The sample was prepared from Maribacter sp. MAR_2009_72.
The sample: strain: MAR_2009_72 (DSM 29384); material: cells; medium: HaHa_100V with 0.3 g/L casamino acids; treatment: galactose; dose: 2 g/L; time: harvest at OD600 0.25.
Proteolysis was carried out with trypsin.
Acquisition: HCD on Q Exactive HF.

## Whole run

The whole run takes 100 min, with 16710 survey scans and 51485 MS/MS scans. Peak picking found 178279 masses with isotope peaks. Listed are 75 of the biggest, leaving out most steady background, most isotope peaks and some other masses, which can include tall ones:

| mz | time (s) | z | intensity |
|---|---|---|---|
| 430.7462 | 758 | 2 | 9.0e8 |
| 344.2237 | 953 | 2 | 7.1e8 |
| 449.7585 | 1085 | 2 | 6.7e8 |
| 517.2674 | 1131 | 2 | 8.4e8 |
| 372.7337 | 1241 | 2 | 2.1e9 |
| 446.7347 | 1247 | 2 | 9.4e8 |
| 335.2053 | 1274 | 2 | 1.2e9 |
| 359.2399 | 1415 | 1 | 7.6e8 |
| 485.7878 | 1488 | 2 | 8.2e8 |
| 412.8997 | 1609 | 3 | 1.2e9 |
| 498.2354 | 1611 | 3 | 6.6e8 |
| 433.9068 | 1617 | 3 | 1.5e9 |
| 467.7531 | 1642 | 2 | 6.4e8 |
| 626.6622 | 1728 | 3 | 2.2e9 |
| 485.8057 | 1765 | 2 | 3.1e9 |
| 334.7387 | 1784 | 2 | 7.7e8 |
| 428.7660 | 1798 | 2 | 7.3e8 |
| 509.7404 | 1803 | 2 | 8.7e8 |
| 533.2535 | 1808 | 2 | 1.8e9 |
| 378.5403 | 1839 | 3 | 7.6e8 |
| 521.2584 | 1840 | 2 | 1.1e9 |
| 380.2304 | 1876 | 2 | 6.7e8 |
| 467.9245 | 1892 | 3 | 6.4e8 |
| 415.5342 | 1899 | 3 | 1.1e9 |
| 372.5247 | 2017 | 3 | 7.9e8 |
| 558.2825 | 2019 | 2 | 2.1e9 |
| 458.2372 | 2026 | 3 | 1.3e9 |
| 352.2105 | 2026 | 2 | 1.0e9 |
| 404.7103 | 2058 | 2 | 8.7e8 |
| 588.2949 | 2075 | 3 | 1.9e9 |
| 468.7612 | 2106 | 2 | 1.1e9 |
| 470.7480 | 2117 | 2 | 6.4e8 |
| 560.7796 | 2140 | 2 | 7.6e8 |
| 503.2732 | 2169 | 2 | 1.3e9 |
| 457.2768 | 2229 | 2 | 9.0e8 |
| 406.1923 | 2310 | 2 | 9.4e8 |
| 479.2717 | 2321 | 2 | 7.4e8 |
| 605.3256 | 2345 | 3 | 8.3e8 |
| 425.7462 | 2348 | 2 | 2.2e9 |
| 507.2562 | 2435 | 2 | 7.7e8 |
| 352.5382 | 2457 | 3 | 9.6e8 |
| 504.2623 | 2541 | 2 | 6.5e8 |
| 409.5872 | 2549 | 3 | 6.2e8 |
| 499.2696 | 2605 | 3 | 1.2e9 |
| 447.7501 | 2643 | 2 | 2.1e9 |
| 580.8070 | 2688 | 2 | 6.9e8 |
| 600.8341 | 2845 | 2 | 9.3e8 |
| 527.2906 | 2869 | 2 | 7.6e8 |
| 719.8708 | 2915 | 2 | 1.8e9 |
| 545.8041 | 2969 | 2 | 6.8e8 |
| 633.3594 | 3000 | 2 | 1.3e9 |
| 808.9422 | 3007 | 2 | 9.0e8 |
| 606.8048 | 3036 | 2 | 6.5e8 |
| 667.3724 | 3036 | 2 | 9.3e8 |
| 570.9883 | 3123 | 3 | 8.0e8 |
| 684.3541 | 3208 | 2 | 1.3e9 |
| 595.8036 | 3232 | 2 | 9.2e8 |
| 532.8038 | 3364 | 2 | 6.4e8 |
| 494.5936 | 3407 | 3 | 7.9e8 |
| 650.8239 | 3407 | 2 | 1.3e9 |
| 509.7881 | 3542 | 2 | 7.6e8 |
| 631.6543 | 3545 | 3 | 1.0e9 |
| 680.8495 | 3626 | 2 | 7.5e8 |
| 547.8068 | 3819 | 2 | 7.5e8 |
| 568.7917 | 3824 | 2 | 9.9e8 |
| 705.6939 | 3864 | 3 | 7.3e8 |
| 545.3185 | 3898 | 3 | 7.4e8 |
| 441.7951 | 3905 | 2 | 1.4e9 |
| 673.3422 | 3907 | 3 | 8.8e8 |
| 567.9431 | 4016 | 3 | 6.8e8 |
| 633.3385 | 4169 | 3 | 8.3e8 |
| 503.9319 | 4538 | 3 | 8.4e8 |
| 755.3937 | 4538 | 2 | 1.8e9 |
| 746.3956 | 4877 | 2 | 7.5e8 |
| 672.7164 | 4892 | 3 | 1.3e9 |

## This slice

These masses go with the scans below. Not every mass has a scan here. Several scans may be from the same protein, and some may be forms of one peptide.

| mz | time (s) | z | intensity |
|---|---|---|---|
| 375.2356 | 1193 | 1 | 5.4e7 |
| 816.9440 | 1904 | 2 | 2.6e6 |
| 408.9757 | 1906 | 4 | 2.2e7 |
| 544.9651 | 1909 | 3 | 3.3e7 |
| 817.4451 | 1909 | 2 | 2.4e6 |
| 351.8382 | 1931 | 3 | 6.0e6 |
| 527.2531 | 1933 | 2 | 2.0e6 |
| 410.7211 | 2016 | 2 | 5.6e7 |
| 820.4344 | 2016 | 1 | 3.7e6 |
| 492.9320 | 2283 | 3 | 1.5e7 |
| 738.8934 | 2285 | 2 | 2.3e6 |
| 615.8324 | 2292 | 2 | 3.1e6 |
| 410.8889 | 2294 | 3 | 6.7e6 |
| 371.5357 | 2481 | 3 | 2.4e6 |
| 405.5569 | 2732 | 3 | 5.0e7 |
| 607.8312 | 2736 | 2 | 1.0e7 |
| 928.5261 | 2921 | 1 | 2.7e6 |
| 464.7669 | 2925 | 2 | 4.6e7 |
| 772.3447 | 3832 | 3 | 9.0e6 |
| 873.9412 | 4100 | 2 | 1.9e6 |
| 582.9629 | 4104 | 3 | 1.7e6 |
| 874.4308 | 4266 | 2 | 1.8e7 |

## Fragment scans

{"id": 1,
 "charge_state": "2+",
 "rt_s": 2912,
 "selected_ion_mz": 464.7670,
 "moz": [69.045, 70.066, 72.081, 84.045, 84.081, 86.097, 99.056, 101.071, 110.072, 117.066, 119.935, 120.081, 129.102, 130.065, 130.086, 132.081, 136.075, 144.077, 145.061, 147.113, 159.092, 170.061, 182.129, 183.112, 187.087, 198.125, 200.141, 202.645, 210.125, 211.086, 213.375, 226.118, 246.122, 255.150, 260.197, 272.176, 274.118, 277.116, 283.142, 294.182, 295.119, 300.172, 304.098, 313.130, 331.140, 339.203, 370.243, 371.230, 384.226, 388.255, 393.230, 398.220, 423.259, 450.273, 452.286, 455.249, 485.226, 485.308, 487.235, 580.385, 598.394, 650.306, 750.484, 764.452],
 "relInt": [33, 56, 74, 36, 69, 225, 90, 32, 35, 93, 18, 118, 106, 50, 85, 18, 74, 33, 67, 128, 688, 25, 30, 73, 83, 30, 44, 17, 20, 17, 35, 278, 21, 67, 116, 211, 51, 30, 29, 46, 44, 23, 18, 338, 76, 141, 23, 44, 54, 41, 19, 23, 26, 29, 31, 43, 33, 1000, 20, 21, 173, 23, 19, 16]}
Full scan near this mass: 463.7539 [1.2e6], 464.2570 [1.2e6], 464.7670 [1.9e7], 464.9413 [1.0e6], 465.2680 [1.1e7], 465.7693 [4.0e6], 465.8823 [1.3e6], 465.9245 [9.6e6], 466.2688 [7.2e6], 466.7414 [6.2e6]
Top hit: GSWIPQIK (99%)
From: Sortilin N-terminal domain-containing protein (SAMN05192545_0989, A0ABY0U926, Maribacter dokdonensis)
Explained peaks:
ion	m/z
y4	485.308
imm. W	159.092
b3-H2O	313.130
int(PQ)	226.118
imm. L/I	86.097
int(WI-CO)	272.176
y5	598.394
int(IPQ)	339.203
y1	147.113
y2	260.197
y1-H2O	129.102
a2	117.066
y1-NH3	130.086
b3	331.140
imm. K-NH3	84.081
b2	145.061
imm. P	70.066
y6-NH3++	384.226
int(SW)	274.118
y3-NH3	371.230
y3	388.255
imm. Q-NH3	84.045
imm. Q	101.071
int(IPQI)	452.286
int(PQ-CO)	198.125
y3-H2O	370.243
int(WI)	300.172
int(SW-CO)	246.122

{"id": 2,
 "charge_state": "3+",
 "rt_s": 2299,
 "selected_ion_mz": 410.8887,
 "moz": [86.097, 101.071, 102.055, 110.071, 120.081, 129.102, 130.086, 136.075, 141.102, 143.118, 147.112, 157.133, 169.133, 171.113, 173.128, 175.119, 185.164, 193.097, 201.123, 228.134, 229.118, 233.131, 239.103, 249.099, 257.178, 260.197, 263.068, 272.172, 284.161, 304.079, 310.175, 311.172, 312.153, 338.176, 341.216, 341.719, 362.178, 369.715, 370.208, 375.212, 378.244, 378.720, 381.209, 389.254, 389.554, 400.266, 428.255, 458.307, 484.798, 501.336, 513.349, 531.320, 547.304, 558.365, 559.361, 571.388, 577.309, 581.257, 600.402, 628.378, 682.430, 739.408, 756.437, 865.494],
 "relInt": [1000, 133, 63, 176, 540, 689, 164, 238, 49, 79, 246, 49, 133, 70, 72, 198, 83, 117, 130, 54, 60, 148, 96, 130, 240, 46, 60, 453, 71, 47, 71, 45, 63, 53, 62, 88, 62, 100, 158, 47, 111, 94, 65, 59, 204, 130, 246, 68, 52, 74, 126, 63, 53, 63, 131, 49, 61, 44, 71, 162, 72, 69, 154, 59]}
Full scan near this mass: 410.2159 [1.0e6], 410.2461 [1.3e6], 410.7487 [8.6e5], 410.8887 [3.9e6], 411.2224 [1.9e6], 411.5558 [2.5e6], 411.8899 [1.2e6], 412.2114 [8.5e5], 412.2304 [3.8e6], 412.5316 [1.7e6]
Top hit: M[Oxidation]DLVQDLKPR (99%)
From: Sortilin N-terminal domain-containing protein (SAMN05192545_0989, A0ABY0U926, Maribacter dokdonensis)
Explained peaks:
ion	m/z
imm. L/I	86.097
y2	272.172
y7++	428.255
y4++	257.178
prec-CH4SO+++	389.554
y1	175.119
y5	628.378
y6-NH3++	370.208
y6	756.437
imm. Q	101.071
y3	400.266
y4	513.349
y6-H2O++	369.715
y6++	378.720
y6-NH3	739.408
b3-CH4SO	312.153
int(LVQ)	341.216
b2	263.068
y8++	484.798

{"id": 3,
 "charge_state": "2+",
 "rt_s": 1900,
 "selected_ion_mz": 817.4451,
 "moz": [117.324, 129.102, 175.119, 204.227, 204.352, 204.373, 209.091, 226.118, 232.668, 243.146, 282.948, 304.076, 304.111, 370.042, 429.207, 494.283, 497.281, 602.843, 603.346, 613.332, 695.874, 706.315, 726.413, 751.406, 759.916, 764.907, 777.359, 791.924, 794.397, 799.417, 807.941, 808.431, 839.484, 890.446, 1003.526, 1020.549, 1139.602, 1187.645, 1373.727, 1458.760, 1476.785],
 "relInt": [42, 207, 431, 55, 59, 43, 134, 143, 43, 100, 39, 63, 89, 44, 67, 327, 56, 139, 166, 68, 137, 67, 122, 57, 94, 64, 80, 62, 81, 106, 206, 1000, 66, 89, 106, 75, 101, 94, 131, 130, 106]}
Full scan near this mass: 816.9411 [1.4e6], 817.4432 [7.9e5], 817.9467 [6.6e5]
Top hit: NKGEALLIANDYRR at M+1 (99%)
From: Sortilin N-terminal domain-containing protein (SAMN05192545_0989, A0ABY0U926, Maribacter dokdonensis)
Explained peaks:
ion	m/z
prec-NH3++	808.431
y1	175.119
y3	494.283
prec-H2O++	807.941
y10++ M+1	603.346
b2-NH3	226.118
y10++	602.843
y12++	695.874
y12-NH3	1373.727
b13	1458.760
b7	726.413
y8-NH3	1003.526
b11	1139.602
b2	243.146
y10-NH3	1187.645
y13++	759.916
y7-NH3	890.446
y6	794.397
y6-NH3	777.359
y8	1020.549
b6	613.332
b4	429.207
y5-NH3	706.315
b8	839.484
y13-NH3++	751.406

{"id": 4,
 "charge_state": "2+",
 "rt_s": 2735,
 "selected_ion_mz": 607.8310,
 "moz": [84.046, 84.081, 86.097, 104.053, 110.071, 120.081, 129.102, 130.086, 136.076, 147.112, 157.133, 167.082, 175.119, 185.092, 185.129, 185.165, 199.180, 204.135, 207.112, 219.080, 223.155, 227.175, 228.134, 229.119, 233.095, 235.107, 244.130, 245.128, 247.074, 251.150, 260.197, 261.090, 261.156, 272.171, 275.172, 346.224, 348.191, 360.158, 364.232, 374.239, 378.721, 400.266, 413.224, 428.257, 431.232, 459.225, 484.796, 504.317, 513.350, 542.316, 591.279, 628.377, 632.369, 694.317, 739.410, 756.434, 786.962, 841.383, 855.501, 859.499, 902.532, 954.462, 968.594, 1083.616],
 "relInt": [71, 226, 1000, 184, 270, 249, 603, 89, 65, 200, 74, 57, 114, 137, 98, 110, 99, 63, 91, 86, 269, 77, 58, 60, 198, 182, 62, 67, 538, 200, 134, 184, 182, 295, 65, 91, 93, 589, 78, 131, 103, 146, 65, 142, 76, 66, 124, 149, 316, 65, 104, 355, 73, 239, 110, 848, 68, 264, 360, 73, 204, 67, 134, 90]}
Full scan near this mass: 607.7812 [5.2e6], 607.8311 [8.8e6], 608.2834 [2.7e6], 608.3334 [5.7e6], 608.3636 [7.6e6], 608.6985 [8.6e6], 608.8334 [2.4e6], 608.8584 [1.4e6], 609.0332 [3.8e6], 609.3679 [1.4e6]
Compared with scan 2, this peptide measures about 16.00 Da lighter. The peaks in common include that scan's y2, y3, y4, y5, y6, y6++, y7++ and y8++. Moved by the same mass: scan 2's b2 to 247.074.
Top hit: MDLVQDLKPR (99%)
From: Sortilin N-terminal domain-containing protein (SAMN05192545_0989, A0ABY0U926, Maribacter dokdonensis)
Explained peaks:
ion	m/z
imm. L/I	86.097
y6	756.434
b3	360.158
b2	247.074
y7	855.501
y5	628.377
y4	513.350
y2	272.171
imm. K-NH3	84.081
imm. M	104.053
y3	400.266
y7++	428.257
y8	968.594
y8++	484.796
y1	175.119
y6-NH3	739.410
y6++	378.721
y9	1083.616
a2	219.080
a4	431.232
b4	459.225
y9++	542.316
int(DL)	229.119
int(VQ)	228.134

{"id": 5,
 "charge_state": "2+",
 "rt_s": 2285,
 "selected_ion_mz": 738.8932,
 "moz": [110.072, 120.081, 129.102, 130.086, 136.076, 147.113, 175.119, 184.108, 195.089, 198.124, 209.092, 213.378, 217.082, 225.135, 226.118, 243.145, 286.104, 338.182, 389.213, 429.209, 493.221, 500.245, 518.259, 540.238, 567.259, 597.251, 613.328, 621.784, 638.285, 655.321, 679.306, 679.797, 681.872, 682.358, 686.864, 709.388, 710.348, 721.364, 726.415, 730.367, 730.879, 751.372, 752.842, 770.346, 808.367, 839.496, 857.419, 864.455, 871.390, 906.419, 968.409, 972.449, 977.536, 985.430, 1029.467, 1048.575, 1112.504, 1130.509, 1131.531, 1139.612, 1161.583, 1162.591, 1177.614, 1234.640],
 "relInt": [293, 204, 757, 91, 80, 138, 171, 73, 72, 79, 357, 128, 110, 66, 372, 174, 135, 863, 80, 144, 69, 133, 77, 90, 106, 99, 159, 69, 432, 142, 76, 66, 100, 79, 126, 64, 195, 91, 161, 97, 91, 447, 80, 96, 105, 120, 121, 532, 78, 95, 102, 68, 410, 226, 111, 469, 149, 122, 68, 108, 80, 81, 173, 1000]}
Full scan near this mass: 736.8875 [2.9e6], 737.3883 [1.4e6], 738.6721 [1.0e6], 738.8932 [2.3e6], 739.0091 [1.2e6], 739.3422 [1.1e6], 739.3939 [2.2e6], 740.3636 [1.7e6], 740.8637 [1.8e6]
Top hit: NKGEALLIANDYR (99%)
From: Sortilin N-terminal domain-containing protein (SAMN05192545_0989, A0ABY0U926, Maribacter dokdonensis)
Explained peaks:
ion	m/z
y11	1234.640
y2	338.182
y7	864.455
y9	1048.575
y6	751.372
y5	638.285
y8	977.536
b2-NH3	226.118
b2	243.145
y10	1177.614
y1	175.119
b7	726.415
b6	613.328
b4	429.209
b5	500.245
b8	839.496
b11	1139.612
y4	567.259
y12++	681.872
imm. Y	136.076
b2-H2O	225.135
b7-NH3	709.388

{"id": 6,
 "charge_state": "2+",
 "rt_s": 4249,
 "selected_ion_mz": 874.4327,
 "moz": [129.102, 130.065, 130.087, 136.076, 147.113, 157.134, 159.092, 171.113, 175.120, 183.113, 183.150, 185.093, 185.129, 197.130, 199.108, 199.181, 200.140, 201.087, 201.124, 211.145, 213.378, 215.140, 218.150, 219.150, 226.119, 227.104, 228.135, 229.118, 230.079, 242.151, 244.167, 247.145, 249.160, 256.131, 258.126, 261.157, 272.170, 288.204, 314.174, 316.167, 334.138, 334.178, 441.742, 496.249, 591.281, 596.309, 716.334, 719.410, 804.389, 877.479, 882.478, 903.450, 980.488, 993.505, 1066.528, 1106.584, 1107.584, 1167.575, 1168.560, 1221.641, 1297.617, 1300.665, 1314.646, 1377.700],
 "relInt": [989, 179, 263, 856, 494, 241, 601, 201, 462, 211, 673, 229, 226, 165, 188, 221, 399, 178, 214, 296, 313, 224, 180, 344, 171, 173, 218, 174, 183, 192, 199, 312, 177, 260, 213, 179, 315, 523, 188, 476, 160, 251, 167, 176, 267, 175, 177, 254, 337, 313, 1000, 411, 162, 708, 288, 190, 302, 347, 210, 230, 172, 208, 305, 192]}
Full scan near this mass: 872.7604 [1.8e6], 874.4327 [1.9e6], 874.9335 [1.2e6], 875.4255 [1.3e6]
Top hit: VFSVFTYVNVSQDGGK at M+1 (90%)
From: Sortilin N-terminal domain-containing protein (SAMN05192545_0989, A0ABY0U926, Maribacter dokdonensis)
Explained peaks:
ion	m/z
y1-H2O	129.102
imm. Y	136.076
y1	147.113
b3-H2O	316.167
y9	903.450
y11	1167.575
a2	219.150
y8	804.389
b2	247.145
y12	1314.646
y10	1066.528
y6	591.281
y1-NH3	130.087
b3	334.178
int(DGG)	230.079
y3	261.157
y12-NH3	1297.617

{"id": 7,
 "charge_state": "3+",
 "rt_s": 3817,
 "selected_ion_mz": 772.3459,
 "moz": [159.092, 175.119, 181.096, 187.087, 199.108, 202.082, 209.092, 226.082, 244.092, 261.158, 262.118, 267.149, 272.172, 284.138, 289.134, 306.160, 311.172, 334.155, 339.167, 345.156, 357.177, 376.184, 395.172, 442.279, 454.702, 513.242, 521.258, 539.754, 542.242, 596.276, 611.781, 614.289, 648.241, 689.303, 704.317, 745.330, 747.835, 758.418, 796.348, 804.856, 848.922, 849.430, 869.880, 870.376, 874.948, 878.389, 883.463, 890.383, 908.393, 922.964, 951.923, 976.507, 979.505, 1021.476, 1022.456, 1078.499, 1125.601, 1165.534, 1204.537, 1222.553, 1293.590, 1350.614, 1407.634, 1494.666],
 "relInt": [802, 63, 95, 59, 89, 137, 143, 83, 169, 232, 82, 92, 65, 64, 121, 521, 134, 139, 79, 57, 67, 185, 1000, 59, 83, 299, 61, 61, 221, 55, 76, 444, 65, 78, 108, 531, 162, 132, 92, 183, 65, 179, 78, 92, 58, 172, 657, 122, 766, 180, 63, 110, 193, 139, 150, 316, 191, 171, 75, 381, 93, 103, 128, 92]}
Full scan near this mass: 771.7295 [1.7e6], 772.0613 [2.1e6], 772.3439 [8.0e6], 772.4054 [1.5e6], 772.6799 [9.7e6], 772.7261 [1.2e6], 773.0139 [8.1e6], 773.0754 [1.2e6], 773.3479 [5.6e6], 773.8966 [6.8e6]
Top hit: EPWFFNSGGAGSGLYMTHDGGK (99%)
From: Sortilin N-terminal domain-containing protein (SAMN05192545_0989, A0ABY0U926, Maribacter dokdonensis)
Explained peaks:
ion	m/z
b3-H2O	395.172
imm. W	159.092
b7	908.393
y7	745.330
int(WF-CO)	306.160
y6	614.289
y12	1222.553
y10	1078.499
y5	513.242
y3	261.158
b4-H2O	542.242
y4	376.184
y17++	804.856
y18++	878.389
y11	1165.534
y16++	747.835
b2-H2O	209.092
y9	1021.476
int(WF)	334.155
int(NS)	202.082
b14	1407.634
b7-H2O	890.383
y15++	704.317
y14	1350.614
y13	1293.590
y16	1494.666
y18-NH3++ M+1	870.376
y17-NH3++	796.348
a2	199.108
y8++	454.702
int(FN)	262.118
y18-NH3++	869.880
b5-H2O	689.303
y12++	611.781
y12-H2O	1204.537
int(PW)	284.138
y19++	951.923
y10++	539.754
y6-H2O	596.276

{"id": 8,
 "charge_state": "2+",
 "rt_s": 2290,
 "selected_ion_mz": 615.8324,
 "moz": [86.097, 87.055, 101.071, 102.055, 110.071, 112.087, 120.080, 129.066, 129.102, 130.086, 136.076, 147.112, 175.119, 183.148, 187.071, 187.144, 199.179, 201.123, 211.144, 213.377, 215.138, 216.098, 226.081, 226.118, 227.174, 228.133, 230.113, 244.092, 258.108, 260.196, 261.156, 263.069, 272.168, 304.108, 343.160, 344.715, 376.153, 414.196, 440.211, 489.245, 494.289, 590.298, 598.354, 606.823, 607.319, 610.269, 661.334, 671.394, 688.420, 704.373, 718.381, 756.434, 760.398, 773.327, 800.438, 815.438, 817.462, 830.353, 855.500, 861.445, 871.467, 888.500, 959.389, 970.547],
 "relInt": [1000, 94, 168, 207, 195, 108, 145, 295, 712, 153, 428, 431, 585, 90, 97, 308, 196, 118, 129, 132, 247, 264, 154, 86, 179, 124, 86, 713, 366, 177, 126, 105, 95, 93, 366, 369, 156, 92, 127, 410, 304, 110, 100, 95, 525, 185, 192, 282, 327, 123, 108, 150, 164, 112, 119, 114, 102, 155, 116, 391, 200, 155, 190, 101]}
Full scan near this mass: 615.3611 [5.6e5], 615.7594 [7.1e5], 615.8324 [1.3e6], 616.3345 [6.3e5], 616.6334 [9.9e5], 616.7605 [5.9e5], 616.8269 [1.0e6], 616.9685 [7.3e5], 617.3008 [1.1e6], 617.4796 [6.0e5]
The same neutral mass as scan 2, at another charge and at about the same time. Shared peaks include that scan's b2, y1, y2 and y6.
Top hit: M[Oxidation]DLVQDLKPR (60%); or GLDQLDLISEK (5%)
From: Sortilin N-terminal domain-containing protein (SAMN05192545_0989, A0ABY0U926, Maribacter dokdonensis), if the peptide is right
Explained peaks for the first candidate:
ion	m/z
imm. L/I	86.097
y1	175.119
prec-NH3++	607.319
imm. Q	101.071
b3	376.153
y6	756.434
y7	855.500
imm. R-NH3	112.087
b2	263.069
y2	272.168
prec-H2O++	606.823
Probable co-eluting peptide: GAEITVATPMGGK (2+), giving b2 129.066, y1 147.112, b3 258.108, y3 261.156, y5 489.245, y6 590.298, y7 661.334, y8 760.398, y9 861.445

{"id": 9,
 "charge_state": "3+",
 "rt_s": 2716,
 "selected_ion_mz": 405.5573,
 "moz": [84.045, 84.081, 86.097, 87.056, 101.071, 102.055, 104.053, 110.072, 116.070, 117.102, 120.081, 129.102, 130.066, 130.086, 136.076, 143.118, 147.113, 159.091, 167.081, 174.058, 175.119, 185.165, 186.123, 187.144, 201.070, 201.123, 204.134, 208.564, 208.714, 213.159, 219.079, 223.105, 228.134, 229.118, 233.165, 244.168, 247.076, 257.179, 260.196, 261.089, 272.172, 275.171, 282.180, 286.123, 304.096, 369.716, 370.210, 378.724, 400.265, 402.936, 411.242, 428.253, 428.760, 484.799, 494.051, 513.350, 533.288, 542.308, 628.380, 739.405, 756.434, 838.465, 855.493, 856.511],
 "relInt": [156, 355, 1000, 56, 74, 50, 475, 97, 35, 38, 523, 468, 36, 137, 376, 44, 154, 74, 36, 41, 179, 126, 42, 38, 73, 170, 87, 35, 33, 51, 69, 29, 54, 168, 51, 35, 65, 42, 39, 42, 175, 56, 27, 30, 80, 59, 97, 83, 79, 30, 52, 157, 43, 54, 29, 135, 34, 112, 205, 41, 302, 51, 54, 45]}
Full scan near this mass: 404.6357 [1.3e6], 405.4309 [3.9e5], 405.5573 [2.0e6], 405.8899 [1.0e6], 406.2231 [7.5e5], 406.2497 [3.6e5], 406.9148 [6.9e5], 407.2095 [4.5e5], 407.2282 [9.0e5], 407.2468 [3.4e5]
The same neutral mass as scan 4, at another charge and at about the same time. Shared peaks include scan 4's y4, y5, y6, y6++, y7, y7++, y8++ and y9++.
Top hit: MDLVQDLKPR (99%)
From: Sortilin N-terminal domain-containing protein (SAMN05192545_0989, A0ABY0U926, Maribacter dokdonensis)
Explained peaks:
ion	m/z
imm. L/I	86.097
imm. M	104.053
imm. K-NH3	84.081
y6	756.434
y5	628.380
y1	175.119
y2	272.172
int(DL-CO)	201.123
int(DL)	229.118
y7++	428.253
imm. Q-NH3	84.045
y4	513.350
int(LV-CO)	185.165
y9++	542.308
y6-NH3++	370.210
y6++	378.724
y3	400.265
imm. Q	101.071
a2	219.079
b2	247.076
y6-H2O++	369.716
y8++	484.799
y7	855.493
int(VQ)	228.134
int(LV)	213.159
y7-NH3	838.465
y4++	257.179
y6-NH3	739.405

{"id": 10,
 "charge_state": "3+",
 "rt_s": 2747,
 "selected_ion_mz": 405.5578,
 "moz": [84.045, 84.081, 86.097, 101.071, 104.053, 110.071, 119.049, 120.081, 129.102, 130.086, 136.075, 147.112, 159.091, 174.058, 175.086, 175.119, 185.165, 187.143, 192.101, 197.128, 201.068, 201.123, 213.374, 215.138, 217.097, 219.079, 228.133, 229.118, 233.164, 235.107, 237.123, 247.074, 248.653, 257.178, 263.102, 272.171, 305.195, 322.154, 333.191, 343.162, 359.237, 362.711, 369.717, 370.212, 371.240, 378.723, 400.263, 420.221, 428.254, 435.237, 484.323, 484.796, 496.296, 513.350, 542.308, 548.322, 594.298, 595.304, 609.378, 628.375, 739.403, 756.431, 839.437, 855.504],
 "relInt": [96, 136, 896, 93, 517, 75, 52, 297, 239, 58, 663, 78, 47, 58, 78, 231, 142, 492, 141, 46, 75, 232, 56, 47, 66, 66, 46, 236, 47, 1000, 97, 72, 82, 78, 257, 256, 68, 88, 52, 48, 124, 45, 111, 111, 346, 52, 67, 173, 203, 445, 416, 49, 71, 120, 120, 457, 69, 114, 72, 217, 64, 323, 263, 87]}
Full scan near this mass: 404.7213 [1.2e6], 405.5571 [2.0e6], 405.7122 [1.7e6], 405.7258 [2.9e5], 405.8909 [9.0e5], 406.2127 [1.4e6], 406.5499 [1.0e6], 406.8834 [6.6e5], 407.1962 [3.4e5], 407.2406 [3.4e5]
The same precursor as scan 9. Shared peaks include that scan's y4++, y5, y6, y6++, y7, y7++, y8++ and y9++.
Top hit: MDLVQDLKPR (99%)
From: Sortilin N-terminal domain-containing protein (SAMN05192545_0989, A0ABY0U926, Maribacter dokdonensis)
Explained peaks:
ion	m/z
imm. L/I	86.097
imm. M	104.053
y6	756.431
y2	272.171
y1	175.119
y5	628.375
y7++	428.254
imm. K-NH3	84.081
y9++	542.308
y4	513.350
y6-NH3++	370.212
y6-H2O++	369.717
imm. Q-NH3	84.045
imm. Q	101.071
y7	855.504
y4++	257.178
b2	247.074
y3	400.263
a2	219.079
y6-NH3	739.403
y6++	378.723
y8++	484.796
int(VQD)	343.162

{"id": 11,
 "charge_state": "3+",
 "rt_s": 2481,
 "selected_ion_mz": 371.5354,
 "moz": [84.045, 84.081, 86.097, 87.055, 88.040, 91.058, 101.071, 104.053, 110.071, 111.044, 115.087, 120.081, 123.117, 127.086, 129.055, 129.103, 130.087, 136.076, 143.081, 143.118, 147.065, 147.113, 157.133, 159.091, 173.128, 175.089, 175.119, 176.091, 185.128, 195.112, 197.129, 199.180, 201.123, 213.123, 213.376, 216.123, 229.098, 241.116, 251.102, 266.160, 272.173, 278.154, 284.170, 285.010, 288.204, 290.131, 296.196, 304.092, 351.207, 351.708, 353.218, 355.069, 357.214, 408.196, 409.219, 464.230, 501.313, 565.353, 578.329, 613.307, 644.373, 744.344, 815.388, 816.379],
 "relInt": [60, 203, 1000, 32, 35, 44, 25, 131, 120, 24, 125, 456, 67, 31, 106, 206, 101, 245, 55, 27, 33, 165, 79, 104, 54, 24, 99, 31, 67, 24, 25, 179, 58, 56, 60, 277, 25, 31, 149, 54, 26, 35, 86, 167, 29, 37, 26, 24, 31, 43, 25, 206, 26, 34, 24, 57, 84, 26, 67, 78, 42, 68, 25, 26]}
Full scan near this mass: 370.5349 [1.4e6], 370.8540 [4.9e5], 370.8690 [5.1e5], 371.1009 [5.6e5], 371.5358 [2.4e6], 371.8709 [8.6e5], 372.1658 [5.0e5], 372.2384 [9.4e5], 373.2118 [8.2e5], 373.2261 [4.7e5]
Top hit: LIAAMWE[Methyl]HK (75%)
From: Sortilin N-terminal domain-containing protein (SAMN05192545_0989, A0ABY0U926, Maribacter dokdonensis), if the peptide is right
Explained peaks:
ion	m/z
imm. L/I	86.097
y1-H2O	129.103
imm. K-NH3	84.081
a2	199.180
y1	147.113
imm. M	104.053
imm. H	110.071
imm. W	159.091
y1-NH3	130.087
y2	284.170
y4	613.307
y5	744.344
y2-H2O	266.160
y6++	408.196
y6	815.388
y3-H2O	409.219

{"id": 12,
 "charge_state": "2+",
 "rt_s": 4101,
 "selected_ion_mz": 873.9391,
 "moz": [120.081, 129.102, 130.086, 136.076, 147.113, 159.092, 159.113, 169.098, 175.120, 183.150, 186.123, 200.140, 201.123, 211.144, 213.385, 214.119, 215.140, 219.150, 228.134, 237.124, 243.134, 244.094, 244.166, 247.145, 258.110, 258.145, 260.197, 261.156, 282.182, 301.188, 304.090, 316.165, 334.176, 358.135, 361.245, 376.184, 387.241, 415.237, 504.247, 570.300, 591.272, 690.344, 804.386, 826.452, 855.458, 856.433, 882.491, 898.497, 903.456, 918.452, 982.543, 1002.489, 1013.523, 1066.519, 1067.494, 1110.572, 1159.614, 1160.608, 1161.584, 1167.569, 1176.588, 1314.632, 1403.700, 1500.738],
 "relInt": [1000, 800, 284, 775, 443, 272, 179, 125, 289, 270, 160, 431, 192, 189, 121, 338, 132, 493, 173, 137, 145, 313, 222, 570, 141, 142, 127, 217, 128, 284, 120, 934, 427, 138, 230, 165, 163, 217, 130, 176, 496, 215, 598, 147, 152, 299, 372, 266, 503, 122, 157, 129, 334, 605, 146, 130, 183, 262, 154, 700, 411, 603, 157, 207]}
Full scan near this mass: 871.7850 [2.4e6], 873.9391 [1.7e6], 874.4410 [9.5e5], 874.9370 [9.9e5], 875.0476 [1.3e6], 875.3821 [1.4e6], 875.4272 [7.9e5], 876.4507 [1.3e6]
Top hit: VFSVFTYVNVSQDGGK (99%)
From: Sortilin N-terminal domain-containing protein (SAMN05192545_0989, A0ABY0U926, Maribacter dokdonensis)
Explained peaks:
ion	m/z
imm. F	120.081
b3-H2O	316.165
y1-H2O	129.102
imm. Y	136.076
y11	1167.569
y10	1066.519
y12	1314.632
y8	804.386
b2	247.145
y9	903.456
y6	591.272
a2	219.150
y1	147.113
b3	334.176
int(VN)	214.119
int(QD)	244.094
y1-NH3	130.086
b4-H2O	415.237
y3	261.156
y7	690.344
y14	1500.738
y4	376.184
y2-H2O	186.123
int(QDGG)	358.135
y5	504.247

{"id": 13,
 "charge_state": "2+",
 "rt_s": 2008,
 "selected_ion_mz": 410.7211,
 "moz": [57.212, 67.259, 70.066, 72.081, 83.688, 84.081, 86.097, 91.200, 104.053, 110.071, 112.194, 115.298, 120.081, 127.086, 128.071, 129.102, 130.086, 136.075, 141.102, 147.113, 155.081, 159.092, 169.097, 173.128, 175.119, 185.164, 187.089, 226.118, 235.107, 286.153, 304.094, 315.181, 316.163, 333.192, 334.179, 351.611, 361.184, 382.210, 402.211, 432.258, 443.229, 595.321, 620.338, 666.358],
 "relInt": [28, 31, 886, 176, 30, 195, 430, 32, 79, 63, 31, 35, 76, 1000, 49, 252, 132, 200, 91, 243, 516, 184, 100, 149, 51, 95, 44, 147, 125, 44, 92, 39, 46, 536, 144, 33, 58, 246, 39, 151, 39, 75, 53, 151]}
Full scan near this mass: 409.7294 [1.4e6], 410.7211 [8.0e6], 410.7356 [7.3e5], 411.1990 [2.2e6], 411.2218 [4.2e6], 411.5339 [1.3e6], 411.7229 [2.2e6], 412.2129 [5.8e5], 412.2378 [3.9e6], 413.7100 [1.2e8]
Top hit: GPAYVWK (99%)
From: Sortilin N-terminal domain-containing protein (SAMN05192545_0989, A0ABY0U926, Maribacter dokdonensis)
Explained peaks:
ion	m/z
a2	127.086
imm. P	70.066
y2	333.192
b2	155.081
y1-H2O	129.102
y6++	382.210
y1	147.113
imm. Y	136.075
imm. K-NH3	84.081
imm. W	159.092
imm. V	72.081
y3	432.258
y5	666.358
b3	226.118
y1-NH3	130.086
int(AY)	235.107
int(PA)	169.097
int(PA-CO)	141.102
y4	595.321
y2-NH3	316.163
int(VW)	286.153
y2-H2O	315.181
prec-NH3++	402.211

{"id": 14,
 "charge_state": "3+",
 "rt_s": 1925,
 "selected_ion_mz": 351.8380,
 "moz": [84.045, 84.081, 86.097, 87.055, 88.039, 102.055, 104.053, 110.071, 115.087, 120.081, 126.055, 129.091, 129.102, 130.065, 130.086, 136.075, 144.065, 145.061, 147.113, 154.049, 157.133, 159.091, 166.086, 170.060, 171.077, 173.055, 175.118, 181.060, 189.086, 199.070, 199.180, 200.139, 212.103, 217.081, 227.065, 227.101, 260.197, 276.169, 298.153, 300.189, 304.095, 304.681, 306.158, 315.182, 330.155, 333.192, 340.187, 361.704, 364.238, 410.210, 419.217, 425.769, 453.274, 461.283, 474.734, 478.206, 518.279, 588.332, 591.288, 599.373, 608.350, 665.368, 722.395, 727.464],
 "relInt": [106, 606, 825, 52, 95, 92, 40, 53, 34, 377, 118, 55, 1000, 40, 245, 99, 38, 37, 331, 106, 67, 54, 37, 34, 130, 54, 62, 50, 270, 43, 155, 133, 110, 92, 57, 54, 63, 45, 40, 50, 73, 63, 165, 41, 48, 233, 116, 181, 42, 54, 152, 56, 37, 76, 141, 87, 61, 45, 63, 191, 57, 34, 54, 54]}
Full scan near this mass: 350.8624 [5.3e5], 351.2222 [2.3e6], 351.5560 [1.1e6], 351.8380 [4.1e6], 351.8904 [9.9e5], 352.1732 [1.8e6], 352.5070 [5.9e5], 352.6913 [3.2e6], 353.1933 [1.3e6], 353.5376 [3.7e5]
Top hit: SEDGGFKWK (99%)
From: Sortilin N-terminal domain-containing protein (SAMN05192545_0989, A0ABY0U926, Maribacter dokdonensis)
Explained peaks:
ion	m/z
y1-H2O	129.102
imm. K-NH3	84.081
imm. F	120.081
y1	147.113
a2	189.086
y1-NH3	130.086
y2	333.192
y6++	361.704
y7++	419.217
y8-H2O++	474.734
imm. E-H2O	84.045
imm. D	88.039
imm. E	102.055
b2	217.081
y3	461.283
y4++	304.681
y4	608.350
y6	722.395
imm. W	159.091
y7-H2O++	410.210
b2-H2O	199.070
y2-H2O	315.182
y5	665.368

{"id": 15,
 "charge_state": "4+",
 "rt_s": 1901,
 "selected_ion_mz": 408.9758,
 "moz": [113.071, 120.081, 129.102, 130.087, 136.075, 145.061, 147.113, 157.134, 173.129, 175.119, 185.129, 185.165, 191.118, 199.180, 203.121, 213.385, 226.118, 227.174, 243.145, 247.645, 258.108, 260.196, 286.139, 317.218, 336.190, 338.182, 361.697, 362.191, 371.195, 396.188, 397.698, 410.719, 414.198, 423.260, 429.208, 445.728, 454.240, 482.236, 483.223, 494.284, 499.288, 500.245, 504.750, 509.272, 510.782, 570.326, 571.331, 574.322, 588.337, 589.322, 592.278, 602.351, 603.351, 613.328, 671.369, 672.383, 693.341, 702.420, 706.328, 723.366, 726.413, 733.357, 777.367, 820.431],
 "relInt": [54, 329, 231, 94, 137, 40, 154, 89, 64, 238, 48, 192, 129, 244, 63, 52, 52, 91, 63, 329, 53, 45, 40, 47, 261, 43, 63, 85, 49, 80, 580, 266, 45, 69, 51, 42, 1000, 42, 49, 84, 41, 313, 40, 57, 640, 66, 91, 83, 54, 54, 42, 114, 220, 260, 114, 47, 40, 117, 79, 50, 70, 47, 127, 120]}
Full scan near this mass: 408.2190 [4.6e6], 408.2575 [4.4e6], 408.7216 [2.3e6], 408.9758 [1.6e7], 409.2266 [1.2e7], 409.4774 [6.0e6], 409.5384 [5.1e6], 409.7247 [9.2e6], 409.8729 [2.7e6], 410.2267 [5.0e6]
Relative to scan 5, this peptide measures about 156.10 Da heavier. The peaks in common include scan 5's b2, b4, b5, b6, b7 and y1. Moved by the same mass: that scan's y2 to 494.284 (y3 here).
Top hit: NKGEALLIANDYRR (99%)
From: Sortilin N-terminal domain-containing protein (SAMN05192545_0989, A0ABY0U926, Maribacter dokdonensis)
Explained peaks:
ion	m/z
y7++	454.240
y8++	510.782
y6++	397.698
y3++	247.645
b5	500.245
b6	613.328
int(LL-CO)	199.180
y1	175.119
imm. Y	136.075
y6-NH3	777.367
int(LL)	227.174
int(AL-CO)	157.134
y3	494.284
y5-NH3	706.328
b7	726.413
b2	243.145
b2-H2O++	113.071
int(GEA)	258.108
b2-NH3	226.118
b4	429.208
int(GEAL)	371.195
b5-NH3	483.223
int(AL)	185.129
int(IAND)	414.198
y7-NH3++	445.728
y4-NH3	592.278
b5-H2O	482.236

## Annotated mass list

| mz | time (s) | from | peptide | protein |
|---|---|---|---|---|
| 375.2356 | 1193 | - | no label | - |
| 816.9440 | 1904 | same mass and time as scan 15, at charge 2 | NKGEALLIANDYRR | Sortilin N-terminal domain-containing protein (A0ABY0U926) |
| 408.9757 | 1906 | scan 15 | NKGEALLIANDYRR | Sortilin N-terminal domain-containing protein (A0ABY0U926) |
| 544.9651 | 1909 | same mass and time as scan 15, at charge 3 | NKGEALLIANDYRR | Sortilin N-terminal domain-containing protein (A0ABY0U926) |
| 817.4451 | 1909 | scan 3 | NKGEALLIANDYRR at M+1 | Sortilin N-terminal domain-containing protein (A0ABY0U926) |
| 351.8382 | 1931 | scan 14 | SEDGGFKWK | Sortilin N-terminal domain-containing protein (A0ABY0U926) |
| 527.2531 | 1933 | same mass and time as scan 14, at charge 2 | SEDGGFKWK | Sortilin N-terminal domain-containing protein (A0ABY0U926) |
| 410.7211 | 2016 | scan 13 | GPAYVWK | Sortilin N-terminal domain-containing protein (A0ABY0U926) |
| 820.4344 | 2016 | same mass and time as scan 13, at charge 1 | GPAYVWK | Sortilin N-terminal domain-containing protein (A0ABY0U926) |
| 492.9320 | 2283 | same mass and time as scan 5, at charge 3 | NKGEALLIANDYR | Sortilin N-terminal domain-containing protein (A0ABY0U926) |
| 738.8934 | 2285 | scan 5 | NKGEALLIANDYR | Sortilin N-terminal domain-containing protein (A0ABY0U926) |
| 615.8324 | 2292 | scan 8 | M[Oxidation]DLVQDLKPR (uncertain) | Sortilin N-terminal domain-containing protein (A0ABY0U926), if the peptide is right |
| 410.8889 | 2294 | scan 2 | M[Oxidation]DLVQDLKPR | Sortilin N-terminal domain-containing protein (A0ABY0U926) |
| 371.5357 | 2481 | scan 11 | LIAAMWE[Methyl]HK (uncertain) | Sortilin N-terminal domain-containing protein (A0ABY0U926), if the peptide is right |
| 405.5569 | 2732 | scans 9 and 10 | MDLVQDLKPR | Sortilin N-terminal domain-containing protein (A0ABY0U926) |
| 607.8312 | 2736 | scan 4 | MDLVQDLKPR | Sortilin N-terminal domain-containing protein (A0ABY0U926) |
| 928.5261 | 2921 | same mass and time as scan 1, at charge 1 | GSWIPQIK | Sortilin N-terminal domain-containing protein (A0ABY0U926) |
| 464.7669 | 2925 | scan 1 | GSWIPQIK | Sortilin N-terminal domain-containing protein (A0ABY0U926) |
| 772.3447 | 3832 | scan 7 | EPWFFNSGGAGSGLYMTHDGGK | Sortilin N-terminal domain-containing protein (A0ABY0U926) |
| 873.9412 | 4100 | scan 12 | VFSVFTYVNVSQDGGK | Sortilin N-terminal domain-containing protein (A0ABY0U926) |
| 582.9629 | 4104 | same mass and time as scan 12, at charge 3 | VFSVFTYVNVSQDGGK | Sortilin N-terminal domain-containing protein (A0ABY0U926) |
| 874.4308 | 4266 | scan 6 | VFSVFTYVNVSQDGGK at M+1 | Sortilin N-terminal domain-containing protein (A0ABY0U926) |

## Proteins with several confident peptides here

- Scans 1, 2, 3, 4, 5, 6, 7, 9, 10, 12, 13, 14 and 15: 8 peptides of Sortilin N-terminal domain-containing protein (SAMN05192545_0989, A0ABY0U926, Maribacter dokdonensis). These scans cover residues 24-33, 216-237, 282-290, 318-333, 419-425, 604-611 and 616-629 of its 1078 residues. Scans 8 and 11 may belong here too.